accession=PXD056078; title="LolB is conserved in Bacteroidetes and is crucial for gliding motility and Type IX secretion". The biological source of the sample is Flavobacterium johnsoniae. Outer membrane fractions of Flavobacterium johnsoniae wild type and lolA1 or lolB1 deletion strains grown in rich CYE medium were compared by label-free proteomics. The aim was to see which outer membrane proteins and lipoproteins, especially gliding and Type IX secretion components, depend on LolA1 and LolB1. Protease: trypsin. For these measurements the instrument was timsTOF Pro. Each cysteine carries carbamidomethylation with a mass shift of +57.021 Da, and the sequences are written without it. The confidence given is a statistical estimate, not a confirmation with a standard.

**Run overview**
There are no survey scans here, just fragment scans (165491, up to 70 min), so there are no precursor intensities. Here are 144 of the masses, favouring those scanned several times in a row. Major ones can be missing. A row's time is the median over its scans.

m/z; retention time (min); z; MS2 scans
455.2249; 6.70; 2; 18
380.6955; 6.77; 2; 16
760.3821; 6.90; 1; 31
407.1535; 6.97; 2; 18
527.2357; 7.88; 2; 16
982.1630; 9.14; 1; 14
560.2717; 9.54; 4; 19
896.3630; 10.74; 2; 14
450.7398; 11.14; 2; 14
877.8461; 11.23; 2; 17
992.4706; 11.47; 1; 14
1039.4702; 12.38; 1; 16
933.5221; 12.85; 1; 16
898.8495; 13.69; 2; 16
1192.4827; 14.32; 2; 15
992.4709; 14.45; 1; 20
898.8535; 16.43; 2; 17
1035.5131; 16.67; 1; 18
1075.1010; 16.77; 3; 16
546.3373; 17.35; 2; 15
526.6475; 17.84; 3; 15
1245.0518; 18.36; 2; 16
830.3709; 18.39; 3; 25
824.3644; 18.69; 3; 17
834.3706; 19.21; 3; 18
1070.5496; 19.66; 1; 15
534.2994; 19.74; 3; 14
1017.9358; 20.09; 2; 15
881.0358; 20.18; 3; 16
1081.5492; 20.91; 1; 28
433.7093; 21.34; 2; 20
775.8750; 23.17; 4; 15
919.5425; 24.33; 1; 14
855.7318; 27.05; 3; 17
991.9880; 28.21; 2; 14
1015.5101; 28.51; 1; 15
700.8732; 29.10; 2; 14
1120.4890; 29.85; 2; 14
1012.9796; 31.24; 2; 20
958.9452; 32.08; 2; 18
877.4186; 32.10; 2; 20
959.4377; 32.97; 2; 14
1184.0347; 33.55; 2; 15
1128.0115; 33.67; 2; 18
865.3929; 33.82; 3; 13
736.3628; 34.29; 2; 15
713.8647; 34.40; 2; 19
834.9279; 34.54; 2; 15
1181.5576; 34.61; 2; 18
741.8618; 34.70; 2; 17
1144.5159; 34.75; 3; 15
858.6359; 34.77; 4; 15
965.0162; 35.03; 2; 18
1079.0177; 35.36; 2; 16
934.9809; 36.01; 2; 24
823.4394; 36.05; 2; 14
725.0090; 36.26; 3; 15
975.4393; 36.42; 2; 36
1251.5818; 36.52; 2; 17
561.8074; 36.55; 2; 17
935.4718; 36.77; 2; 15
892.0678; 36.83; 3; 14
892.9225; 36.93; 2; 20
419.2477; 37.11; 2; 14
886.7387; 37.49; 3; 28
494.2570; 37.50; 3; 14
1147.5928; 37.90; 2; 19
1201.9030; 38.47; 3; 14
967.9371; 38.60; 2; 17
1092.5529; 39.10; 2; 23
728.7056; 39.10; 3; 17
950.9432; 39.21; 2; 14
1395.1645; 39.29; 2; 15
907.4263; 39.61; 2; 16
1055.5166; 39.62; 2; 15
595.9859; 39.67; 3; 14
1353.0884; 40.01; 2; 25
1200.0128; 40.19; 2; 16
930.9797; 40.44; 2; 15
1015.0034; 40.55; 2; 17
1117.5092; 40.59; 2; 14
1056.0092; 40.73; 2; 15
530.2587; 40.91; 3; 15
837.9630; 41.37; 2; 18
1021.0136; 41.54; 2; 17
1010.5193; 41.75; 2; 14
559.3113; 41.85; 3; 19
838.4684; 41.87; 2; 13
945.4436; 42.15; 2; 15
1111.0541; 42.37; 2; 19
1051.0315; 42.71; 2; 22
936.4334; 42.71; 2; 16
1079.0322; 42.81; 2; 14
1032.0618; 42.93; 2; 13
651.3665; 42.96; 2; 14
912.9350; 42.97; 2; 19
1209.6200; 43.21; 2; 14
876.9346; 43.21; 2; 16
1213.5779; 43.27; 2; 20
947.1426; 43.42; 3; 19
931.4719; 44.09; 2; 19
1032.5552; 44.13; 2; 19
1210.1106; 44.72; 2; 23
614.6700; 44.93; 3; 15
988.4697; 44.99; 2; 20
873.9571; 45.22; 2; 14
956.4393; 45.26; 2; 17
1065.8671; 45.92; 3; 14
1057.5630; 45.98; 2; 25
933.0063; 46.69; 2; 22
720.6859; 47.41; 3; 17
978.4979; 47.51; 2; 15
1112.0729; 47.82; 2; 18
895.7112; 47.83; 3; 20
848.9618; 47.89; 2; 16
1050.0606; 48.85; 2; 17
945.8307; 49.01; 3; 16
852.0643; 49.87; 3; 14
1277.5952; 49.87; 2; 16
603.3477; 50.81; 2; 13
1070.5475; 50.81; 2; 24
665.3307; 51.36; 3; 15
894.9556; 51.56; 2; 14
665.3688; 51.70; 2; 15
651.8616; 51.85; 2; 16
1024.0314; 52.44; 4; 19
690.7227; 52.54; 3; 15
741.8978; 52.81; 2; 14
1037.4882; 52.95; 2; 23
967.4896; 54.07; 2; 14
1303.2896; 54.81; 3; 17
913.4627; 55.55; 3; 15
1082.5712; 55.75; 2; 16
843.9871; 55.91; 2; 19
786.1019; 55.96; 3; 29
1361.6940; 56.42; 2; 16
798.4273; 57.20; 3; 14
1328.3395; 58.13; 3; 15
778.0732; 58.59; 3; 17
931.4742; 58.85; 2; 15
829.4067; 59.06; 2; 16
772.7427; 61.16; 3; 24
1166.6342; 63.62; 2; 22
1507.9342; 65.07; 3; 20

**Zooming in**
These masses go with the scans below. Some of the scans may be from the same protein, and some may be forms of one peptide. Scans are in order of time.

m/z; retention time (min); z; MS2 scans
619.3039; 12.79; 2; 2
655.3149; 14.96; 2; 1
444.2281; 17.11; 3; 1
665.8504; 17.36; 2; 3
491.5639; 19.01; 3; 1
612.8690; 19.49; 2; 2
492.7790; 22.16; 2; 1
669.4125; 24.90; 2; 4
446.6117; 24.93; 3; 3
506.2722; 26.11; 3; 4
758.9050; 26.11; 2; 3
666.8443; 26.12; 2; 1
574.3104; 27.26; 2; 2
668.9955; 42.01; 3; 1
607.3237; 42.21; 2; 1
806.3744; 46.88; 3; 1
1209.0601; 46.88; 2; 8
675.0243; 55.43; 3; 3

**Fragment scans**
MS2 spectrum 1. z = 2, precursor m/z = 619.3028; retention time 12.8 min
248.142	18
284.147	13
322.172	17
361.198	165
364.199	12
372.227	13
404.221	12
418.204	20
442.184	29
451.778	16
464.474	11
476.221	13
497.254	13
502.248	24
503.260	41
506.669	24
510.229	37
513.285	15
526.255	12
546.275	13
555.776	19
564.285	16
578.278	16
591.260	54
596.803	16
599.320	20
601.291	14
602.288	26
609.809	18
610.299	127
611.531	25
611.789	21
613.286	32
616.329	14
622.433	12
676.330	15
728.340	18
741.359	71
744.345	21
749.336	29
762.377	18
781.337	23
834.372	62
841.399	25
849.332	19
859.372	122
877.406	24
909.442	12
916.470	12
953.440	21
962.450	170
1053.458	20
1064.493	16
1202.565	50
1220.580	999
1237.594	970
Peptide candidates:
- QFKDKDDWR	very high, 99%
Marked peaks:
361.198 → y_2
476.221 → y_3
591.260 → y_4
834.372 → y_6
762.377 → b_6
877.406 → b_7
546.275 → y_8-18^2
248.142 → a_2
610.299 → precursor-18^2
1237.594 → precursor

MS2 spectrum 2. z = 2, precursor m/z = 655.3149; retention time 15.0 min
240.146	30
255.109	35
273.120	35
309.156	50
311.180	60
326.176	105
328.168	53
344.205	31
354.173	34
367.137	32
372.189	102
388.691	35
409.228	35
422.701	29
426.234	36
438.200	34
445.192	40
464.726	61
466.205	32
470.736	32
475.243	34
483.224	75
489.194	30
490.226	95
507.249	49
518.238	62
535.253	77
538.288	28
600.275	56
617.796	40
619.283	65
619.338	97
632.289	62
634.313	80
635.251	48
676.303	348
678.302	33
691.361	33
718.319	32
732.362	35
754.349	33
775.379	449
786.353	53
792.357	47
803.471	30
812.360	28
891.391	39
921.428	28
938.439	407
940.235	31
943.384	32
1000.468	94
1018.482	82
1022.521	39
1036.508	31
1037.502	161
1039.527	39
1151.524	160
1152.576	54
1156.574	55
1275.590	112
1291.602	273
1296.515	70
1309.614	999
Peptide candidates:
- GTNVYVGHGDYK	very high, 99%
Marked peaks:
619.283 → y_5
676.303 → y_6
775.379 → y_7
938.439 → y_8
1037.502 → y_9
273.120 → b_3
372.189 → b_4
535.253 → b_5
634.313 → b_6
1000.468 → b_10
921.428 → y_8-17
617.796 → y_11-18^2
255.109 → b_3-18
354.173 → b_4-18
1309.614 → precursor
367.137 → internal-GHGD

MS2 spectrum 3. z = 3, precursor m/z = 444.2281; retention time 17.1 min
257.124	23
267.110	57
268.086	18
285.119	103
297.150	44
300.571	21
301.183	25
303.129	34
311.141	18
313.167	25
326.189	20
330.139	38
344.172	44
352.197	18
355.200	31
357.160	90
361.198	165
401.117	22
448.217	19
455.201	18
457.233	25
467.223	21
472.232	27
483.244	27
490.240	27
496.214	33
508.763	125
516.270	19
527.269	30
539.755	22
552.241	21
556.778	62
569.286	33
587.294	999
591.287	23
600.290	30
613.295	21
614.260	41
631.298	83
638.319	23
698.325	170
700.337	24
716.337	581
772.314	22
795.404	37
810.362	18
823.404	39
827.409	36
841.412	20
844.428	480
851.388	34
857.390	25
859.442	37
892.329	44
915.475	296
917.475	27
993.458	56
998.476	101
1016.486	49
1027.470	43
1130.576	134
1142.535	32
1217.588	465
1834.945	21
Peptide candidates:
- ISNTAKEPEWR	very high, 99%
Marked peaks:
361.198 → y_2
490.240 → y_3
587.294 → y_4
716.337 → y_5
844.428 → y_6
915.475 → y_7
508.763 → y_8^2
1130.576 → y_9
1217.588 → y_10
344.172 → y_2-17
472.232 → y_3-18
569.286 → y_4-18
698.325 → y_5-18
827.409 → y_6-17
556.778 → y_9-18^2
600.290 → y_10-18^2
285.119 → internal-SNT-18
303.129 → internal-SNT
355.200 → internal-KEP

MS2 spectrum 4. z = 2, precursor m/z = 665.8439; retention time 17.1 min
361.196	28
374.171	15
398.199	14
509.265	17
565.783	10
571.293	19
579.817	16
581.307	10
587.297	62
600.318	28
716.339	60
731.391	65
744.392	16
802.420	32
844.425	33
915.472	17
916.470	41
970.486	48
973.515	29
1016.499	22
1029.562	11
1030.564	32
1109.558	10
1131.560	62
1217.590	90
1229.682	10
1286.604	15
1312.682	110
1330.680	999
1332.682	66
Same neutral mass as scan 3, in a different charge state and at about the same time. The peaks in common include that scan's y_2, y_4, y_5, y_6, y_7 and y_10.
Peptide candidates:
- ISNTAKEPEWR	very high, 99%
Marked peaks:
361.196 → y_2
587.297 → y_4
716.339 → y_5
844.425 → y_6
915.472 → y_7
1016.499 → y_8
565.783 → y_9^2
1217.590 → y_10
744.392 → b_7
970.486 → b_9
398.199 → b_4-18
1330.680 → precursor

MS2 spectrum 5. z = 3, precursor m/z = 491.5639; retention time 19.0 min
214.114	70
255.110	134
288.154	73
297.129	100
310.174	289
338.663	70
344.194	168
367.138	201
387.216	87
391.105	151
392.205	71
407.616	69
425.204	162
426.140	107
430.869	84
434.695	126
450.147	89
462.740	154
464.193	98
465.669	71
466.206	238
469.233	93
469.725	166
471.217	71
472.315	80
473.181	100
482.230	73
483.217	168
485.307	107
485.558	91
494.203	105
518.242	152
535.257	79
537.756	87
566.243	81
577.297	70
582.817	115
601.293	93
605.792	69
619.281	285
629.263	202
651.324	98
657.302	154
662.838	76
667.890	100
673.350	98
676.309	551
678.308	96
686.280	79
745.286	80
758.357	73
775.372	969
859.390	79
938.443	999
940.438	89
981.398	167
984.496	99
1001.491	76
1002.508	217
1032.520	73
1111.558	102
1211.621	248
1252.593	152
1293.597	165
Against scan 2, the neutral mass is about 163.05 Da heavier. The peaks in common include scan 2's y_5, y_6, y_7 and y_8. Shifted by that mass: scan 2's b_4 to 535.257 (b_5 here).
Peptide candidates:
- YGTNVYVGHGDYK	very high, 99%
Marked peaks:
310.174 → y_2
425.204 → y_3
482.230 → y_4
619.281 → y_5
676.309 → y_6
775.372 → y_7
938.443 → y_8
469.725 → y_8^2
1252.593 → y_11
535.257 → b_5
758.357 → y_7-17
485.558 → precursor-18^3
367.138 → internal-GHGD
473.181 → internal-HGDY

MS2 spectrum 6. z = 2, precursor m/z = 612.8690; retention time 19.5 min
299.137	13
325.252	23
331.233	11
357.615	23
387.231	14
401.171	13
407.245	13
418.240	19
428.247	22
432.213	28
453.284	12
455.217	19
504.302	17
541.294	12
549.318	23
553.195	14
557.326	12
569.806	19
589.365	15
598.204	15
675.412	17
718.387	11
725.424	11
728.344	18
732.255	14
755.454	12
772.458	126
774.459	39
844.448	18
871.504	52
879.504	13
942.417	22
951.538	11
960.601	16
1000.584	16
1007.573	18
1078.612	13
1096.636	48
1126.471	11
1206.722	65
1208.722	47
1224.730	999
Peptide candidates:
- KPQVPSSAVIAK	moderate, 75%
Marked peaks:
331.233 → y_3
675.412 → y_7
772.458 → y_8
1096.636 → y_11
453.284 → b_4
1007.573 → b_10
504.302 → b_10^2
1078.612 → b_11
1224.730 → precursor

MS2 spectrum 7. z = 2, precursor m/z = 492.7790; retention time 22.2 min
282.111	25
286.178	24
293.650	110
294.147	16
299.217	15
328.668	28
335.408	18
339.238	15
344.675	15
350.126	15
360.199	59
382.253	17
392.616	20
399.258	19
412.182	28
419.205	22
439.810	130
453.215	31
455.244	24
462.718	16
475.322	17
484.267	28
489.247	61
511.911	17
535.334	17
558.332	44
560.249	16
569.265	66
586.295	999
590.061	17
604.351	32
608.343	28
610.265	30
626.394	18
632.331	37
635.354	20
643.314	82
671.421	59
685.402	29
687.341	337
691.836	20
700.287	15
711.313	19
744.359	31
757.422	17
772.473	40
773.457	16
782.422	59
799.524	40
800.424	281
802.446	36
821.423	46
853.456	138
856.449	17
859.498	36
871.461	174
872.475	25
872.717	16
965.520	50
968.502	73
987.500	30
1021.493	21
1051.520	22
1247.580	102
Peptide candidates:
- IALTPEANR	very high, 99%
Marked peaks:
360.199 → y_3
586.295 → y_5
293.650 → y_5^2
687.341 → y_6
800.424 → y_7
871.461 → y_8
399.258 → b_4
569.265 → y_5-17
782.422 → y_7-18
853.456 → y_8-18
484.267 → precursor-17^2
286.178 → internal-ALT
412.182 → internal-PEAN

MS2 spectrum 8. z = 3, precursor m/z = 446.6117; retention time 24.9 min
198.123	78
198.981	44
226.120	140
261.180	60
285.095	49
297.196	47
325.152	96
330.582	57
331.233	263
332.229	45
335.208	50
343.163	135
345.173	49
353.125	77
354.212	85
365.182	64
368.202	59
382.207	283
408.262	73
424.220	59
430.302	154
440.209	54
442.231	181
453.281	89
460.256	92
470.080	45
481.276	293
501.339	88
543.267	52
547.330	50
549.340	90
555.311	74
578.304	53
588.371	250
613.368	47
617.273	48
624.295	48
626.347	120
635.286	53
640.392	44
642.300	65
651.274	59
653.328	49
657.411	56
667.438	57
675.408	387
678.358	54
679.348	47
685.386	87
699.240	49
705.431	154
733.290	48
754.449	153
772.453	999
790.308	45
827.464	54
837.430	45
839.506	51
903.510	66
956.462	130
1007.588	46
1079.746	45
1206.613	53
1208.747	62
Peptide candidates:
- IKPQVPSSAVIAK	very high, 99%
Marked peaks:
331.233 → y_3
430.302 → y_4
501.339 → y_5
588.371 → y_6
675.408 → y_7
772.453 → y_8
1007.588 → b_10
754.449 → y_8-18
549.340 → b_5-17
343.163 → internal-PSSA
354.212 → internal-KPQ
442.231 → internal-PSSAV
453.281 → internal-KPQV
555.311 → internal-PSSAVI

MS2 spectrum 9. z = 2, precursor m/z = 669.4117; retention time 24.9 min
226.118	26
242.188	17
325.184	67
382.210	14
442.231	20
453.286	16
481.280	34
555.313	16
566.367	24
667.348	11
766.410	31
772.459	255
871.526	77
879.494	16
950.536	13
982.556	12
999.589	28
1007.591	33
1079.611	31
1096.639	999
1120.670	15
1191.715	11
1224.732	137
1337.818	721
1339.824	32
Peptide candidates:
- IKPQVPSSAVIAK	very high, 99%
Marked peaks:
772.459 → y_8
871.526 → y_9
999.589 → y_10
1096.639 → y_11
1224.732 → y_12
242.188 → b_2
566.367 → b_5
1007.591 → b_10
1120.670 → b_11
1191.715 → b_12
982.556 → y_10-17
1079.611 → y_11-17
1337.818 → precursor
226.118 → internal-PQ
442.231 → internal-PSSAV
453.286 → internal-KPQV
555.313 → internal-PSSAVI

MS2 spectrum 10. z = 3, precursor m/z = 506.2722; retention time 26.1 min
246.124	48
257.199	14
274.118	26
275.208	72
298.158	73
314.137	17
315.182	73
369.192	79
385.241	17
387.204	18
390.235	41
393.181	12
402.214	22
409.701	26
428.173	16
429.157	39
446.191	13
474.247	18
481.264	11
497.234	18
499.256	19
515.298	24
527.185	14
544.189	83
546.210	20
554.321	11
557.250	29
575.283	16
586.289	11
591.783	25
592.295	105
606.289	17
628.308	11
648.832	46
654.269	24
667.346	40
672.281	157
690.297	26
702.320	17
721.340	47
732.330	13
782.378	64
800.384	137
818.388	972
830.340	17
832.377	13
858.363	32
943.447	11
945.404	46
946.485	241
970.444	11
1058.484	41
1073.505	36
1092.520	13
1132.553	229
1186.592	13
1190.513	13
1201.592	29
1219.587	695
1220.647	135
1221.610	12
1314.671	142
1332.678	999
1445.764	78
Peptide candidates:
- ALLSWKPESDDKK	very high, 99%
Marked peaks:
275.208 → y_2
390.235 → y_3
592.295 → y_5
721.340 → y_6
818.388 → y_7
409.701 → y_7^2
946.485 → y_8
1132.553 → y_9
1219.587 → y_10
1332.678 → y_11
1445.764 → y_12
385.241 → b_4
257.199 → y_2-18
800.384 → y_7-18
1201.592 → y_10-18
1314.671 → y_11-18
246.124 → internal-SW-28
274.118 → internal-SW
314.137 → internal-PES
315.182 → internal-WK
369.192 → internal-LSW-18
387.204 → internal-LSW
402.214 → internal-SWK
446.191 → internal-SDDK
515.298 → internal-LSWK
544.189 → internal-PESDD
672.281 → internal-PESDDK

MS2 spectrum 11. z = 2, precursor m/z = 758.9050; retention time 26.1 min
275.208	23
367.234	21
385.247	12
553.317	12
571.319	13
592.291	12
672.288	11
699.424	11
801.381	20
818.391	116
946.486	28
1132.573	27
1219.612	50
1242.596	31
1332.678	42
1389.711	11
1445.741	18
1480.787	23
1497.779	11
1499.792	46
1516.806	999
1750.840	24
The same neutral mass as scan 10, at another charge and at about the same time. Shared peaks include that scan's y_2, y_5, y_7, y_8, y_9, y_10, y_11 and y_12.
Peptide candidates:
- ALLSWKPESDDKK	very high, 99%
Marked peaks:
275.208 → y_2
592.291 → y_5
818.391 → y_7
946.486 → y_8
1132.573 → y_9
1219.612 → y_10
1332.678 → y_11
1445.741 → y_12
385.247 → b_4
571.319 → b_5
699.424 → b_6
1242.596 → b_11
367.234 → b_4-18
553.317 → b_5-18
1516.806 → precursor
672.288 → internal-PESDDK

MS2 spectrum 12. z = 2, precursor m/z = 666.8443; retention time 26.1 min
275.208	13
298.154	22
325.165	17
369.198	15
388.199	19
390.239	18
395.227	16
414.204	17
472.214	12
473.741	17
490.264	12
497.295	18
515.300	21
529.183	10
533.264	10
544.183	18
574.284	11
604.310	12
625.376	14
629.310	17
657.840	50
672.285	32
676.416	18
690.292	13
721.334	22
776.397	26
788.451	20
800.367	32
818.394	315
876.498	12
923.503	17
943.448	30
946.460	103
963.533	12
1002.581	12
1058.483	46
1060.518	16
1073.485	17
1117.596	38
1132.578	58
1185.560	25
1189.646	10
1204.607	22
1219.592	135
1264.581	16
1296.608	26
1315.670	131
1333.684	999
Relative to scan 10, the neutral mass is about 184.12 Da lighter. Shared peaks include that scan's y_2, y_3, y_6, y_7, y_9 and y_10.
Peptide candidates:
- LSWKPESDDKK	very high, 99%
Marked peaks:
275.208 → y_2
390.239 → y_3
721.334 → y_6
818.394 → y_7
473.741 → y_8^2
1132.578 → y_9
1219.592 → y_10
515.300 → b_4
943.448 → b_8
1058.483 → b_9
574.284 → y_5-18
800.367 → y_7-18
369.198 → b_3-18
497.295 → b_4-18
657.840 → precursor-18^2
672.285 → internal-PESDDK

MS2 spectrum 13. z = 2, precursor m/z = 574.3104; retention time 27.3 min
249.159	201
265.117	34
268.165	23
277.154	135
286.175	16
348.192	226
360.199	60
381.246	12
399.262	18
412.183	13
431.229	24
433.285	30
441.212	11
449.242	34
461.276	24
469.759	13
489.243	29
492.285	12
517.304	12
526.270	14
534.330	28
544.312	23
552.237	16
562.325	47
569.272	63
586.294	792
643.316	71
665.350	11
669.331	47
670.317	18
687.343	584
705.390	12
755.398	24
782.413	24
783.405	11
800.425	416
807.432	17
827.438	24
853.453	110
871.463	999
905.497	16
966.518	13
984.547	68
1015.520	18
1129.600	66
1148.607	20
Relative to scan 7, the neutral mass is about 163.06 Da heavier. The peaks in common include scan 7's y_3, y_5, y_6, y_7 and y_8. Shifted by that mass: scan 7's b_4 to 562.325 (b_5 here).
Peptide candidates:
- YIALTPEANR	very high, 99%
Marked peaks:
360.199 → y_3
489.243 → y_4
586.294 → y_5
687.343 → y_6
800.425 → y_7
871.463 → y_8
984.547 → y_9
277.154 → b_2
348.192 → b_3
461.276 → b_4
562.325 → b_5
569.272 → y_5-17
669.331 → y_6-18
670.317 → y_6-17
782.413 → y_7-18
783.405 → y_7-17
853.453 → y_8-18
544.312 → b_5-18
249.159 → a_2
534.330 → a_5
268.165 → internal-ALT-18
286.175 → internal-ALT
399.262 → internal-IALT
412.183 → internal-PEAN

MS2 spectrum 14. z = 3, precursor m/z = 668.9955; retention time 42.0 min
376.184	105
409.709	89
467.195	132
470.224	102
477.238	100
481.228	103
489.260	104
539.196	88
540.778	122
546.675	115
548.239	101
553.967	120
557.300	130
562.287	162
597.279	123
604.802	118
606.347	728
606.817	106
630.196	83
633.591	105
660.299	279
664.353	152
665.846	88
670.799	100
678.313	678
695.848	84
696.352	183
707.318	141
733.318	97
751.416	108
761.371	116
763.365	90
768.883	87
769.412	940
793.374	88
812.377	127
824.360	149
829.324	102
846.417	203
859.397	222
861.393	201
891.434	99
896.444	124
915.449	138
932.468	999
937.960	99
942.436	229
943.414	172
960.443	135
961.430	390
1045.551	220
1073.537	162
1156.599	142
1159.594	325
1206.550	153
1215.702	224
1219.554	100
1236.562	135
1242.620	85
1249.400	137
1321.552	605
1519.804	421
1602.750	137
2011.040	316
Peptide candidates:
- ITDFSNPANIYYVTTASK	high, 90%
Marked peaks:
606.347 → y_6
769.412 → y_7
932.468 → y_8
1045.551 → y_9
1159.594 → y_10
664.353 → y_12^2
477.238 → b_4
678.313 → b_6
960.443 → b_9
1073.537 → b_10
489.260 → y_5-18
915.449 → y_8-17
606.817 → y_11-18^2
937.960 → y_17-17^2
660.299 → b_6-18
942.436 → b_9-18
943.414 → b_9-17
1219.554 → b_11-17

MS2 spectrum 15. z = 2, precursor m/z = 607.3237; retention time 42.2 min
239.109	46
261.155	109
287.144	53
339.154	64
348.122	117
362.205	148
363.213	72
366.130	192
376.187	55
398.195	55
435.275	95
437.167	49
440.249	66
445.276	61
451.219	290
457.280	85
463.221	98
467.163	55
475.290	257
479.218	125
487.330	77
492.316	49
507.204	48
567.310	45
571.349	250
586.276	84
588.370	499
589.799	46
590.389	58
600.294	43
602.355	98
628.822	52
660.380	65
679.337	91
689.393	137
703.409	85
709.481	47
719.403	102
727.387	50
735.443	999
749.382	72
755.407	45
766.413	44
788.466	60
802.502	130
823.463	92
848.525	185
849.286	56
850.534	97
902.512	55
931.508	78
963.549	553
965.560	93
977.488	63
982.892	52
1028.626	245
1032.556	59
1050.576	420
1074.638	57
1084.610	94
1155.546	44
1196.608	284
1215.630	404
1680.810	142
Peptide candidates:
- YSDIFLLTNK	very high, 99%
Marked peaks:
261.155 → y_2
362.205 → y_3
475.290 → y_4
588.370 → y_5
735.443 → y_6
848.525 → y_7
963.549 → y_8
1050.576 → y_9
366.130 → b_3
479.218 → b_4
457.280 → y_4-18
571.349 → y_5-17
1032.556 → y_9-18
348.122 → b_3-18
451.219 → a_4
376.187 → internal-DIF
463.221 → internal-SDIF
487.330 → internal-IFLL

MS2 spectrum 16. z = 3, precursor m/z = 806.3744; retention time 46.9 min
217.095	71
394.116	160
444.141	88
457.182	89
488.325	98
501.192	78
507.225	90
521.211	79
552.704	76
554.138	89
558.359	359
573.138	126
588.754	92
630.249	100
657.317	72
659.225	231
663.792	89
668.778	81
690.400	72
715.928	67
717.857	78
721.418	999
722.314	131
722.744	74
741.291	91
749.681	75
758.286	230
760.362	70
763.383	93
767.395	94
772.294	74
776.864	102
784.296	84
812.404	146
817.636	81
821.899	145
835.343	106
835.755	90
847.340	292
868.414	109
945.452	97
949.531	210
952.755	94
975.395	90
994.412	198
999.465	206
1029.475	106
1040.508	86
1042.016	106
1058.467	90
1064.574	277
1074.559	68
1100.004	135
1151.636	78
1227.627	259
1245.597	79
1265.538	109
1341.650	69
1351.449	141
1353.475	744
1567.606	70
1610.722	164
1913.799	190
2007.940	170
Peptide candidates:
- DSDGSNTVAGATNYDDLYANILK	high, 90%
Marked peaks:
558.359 → y_5
721.418 → y_6
949.531 → y_8
1064.574 → y_9
1227.627 → y_10
1341.650 → y_11
847.340 → b_9
975.395 → b_11
812.404 → y_15-18^2
1042.016 → y_20-17^2
444.141 → b_5-18
659.225 → b_7-18
758.286 → b_8-18
1913.799 → b_19-17

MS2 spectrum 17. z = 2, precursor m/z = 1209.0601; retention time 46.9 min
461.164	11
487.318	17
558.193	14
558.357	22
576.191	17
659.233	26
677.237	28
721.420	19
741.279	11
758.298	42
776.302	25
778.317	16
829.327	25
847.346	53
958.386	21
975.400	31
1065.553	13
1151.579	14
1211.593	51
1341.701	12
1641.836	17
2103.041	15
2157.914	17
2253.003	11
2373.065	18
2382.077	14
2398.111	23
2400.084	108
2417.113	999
The same neutral mass as scan 16, at another charge and at about the same time. Shared peaks include scan 16's b_9, b_11, y_5 and y_6.
Peptide candidates:
- DSDGSNTVAGATNYDDLYANILK	high, 90%
Marked peaks:
487.318 → y_4
558.357 → y_5
721.420 → y_6
1641.836 → y_15
576.191 → b_6
677.237 → b_7
776.302 → b_8
847.346 → b_9
975.400 → b_11
2157.914 → b_21
659.233 → b_7-18
758.298 → b_8-18
829.327 → b_9-18
958.386 → b_11-17
2253.003 → b_22-18
2417.113 → precursor

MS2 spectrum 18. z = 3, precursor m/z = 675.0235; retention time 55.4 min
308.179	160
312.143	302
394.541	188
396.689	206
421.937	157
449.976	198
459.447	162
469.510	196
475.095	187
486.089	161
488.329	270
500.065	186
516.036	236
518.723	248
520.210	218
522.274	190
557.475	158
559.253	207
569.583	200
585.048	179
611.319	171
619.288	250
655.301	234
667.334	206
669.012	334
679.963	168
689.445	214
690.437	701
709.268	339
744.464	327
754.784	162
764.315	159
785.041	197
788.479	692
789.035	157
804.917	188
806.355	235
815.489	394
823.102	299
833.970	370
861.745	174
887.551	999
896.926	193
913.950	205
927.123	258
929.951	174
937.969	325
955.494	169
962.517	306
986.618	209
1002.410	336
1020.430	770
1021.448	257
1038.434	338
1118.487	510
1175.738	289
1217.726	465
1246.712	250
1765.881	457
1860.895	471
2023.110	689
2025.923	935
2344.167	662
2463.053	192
Peptide candidates: unidentified

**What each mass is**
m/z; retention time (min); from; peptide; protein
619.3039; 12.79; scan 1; QFKDKDDWR; Glycosyl hydrolase-like 10 domain-containing protein (A5FAG6)
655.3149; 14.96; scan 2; GTNVYVGHGDYK; Glycosyl hydrolase-like 10 domain-containing protein (A5FAG6)
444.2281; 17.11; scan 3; ISNTAKEPEWR; Glycosyl hydrolase-like 10 domain-containing protein (A5FAG6)
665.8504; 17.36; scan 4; ISNTAKEPEWR; Glycosyl hydrolase-like 10 domain-containing protein (A5FAG6)
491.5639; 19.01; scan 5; YGTNVYVGHGDYK; Glycosyl hydrolase-like 10 domain-containing protein (A5FAG6)
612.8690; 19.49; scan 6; KPQVPSSAVIAK (uncertain); Glycosyl hydrolase-like 10 domain-containing protein (A5FAG6), if the peptide is right
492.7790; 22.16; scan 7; IALTPEANR; Glycosyl hydrolase-like 10 domain-containing protein (A5FAG6)
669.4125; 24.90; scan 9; IKPQVPSSAVIAK; Glycosyl hydrolase-like 10 domain-containing protein (A5FAG6)
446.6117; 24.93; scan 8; IKPQVPSSAVIAK; Glycosyl hydrolase-like 10 domain-containing protein (A5FAG6)
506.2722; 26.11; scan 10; ALLSWKPESDDKK; Glycosyl hydrolase-like 10 domain-containing protein (A5FAG6)
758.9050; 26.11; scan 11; ALLSWKPESDDKK; Glycosyl hydrolase-like 10 domain-containing protein (A5FAG6)
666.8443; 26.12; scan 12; LSWKPESDDKK; Glycosyl hydrolase-like 10 domain-containing protein (A5FAG6)
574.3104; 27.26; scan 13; YIALTPEANR; Glycosyl hydrolase-like 10 domain-containing protein (A5FAG6)
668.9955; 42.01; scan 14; ITDFSNPANIYYVTTASK; Glycosyl hydrolase-like 10 domain-containing protein (A5FAG6)
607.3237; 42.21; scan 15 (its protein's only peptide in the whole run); YSDIFLLTNK; Phage integrase family protein (A5FMC2) (rests on one peptide)
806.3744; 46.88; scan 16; DSDGSNTVAGATNYDDLYANILK; Glycosyl hydrolase-like 10 domain-containing protein (A5FAG6)
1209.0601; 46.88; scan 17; DSDGSNTVAGATNYDDLYANILK; Glycosyl hydrolase-like 10 domain-containing protein (A5FAG6)
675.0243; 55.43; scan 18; not assigned; -

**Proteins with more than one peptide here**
- Scans 1, 2, 3, 4, 5, 7, 8, 9, 10, 11, 12, 13, 14, 16 and 17: 11 peptides of Glycosyl hydrolase-like 10 domain-containing protein (Fjoh_4809, A5FAG6). These scans cover residues 215-223, 261-283, 320-343, 390-399, 403-415, 420-432 and 443-460 of its 493 residues. Scan 6 may belong here too.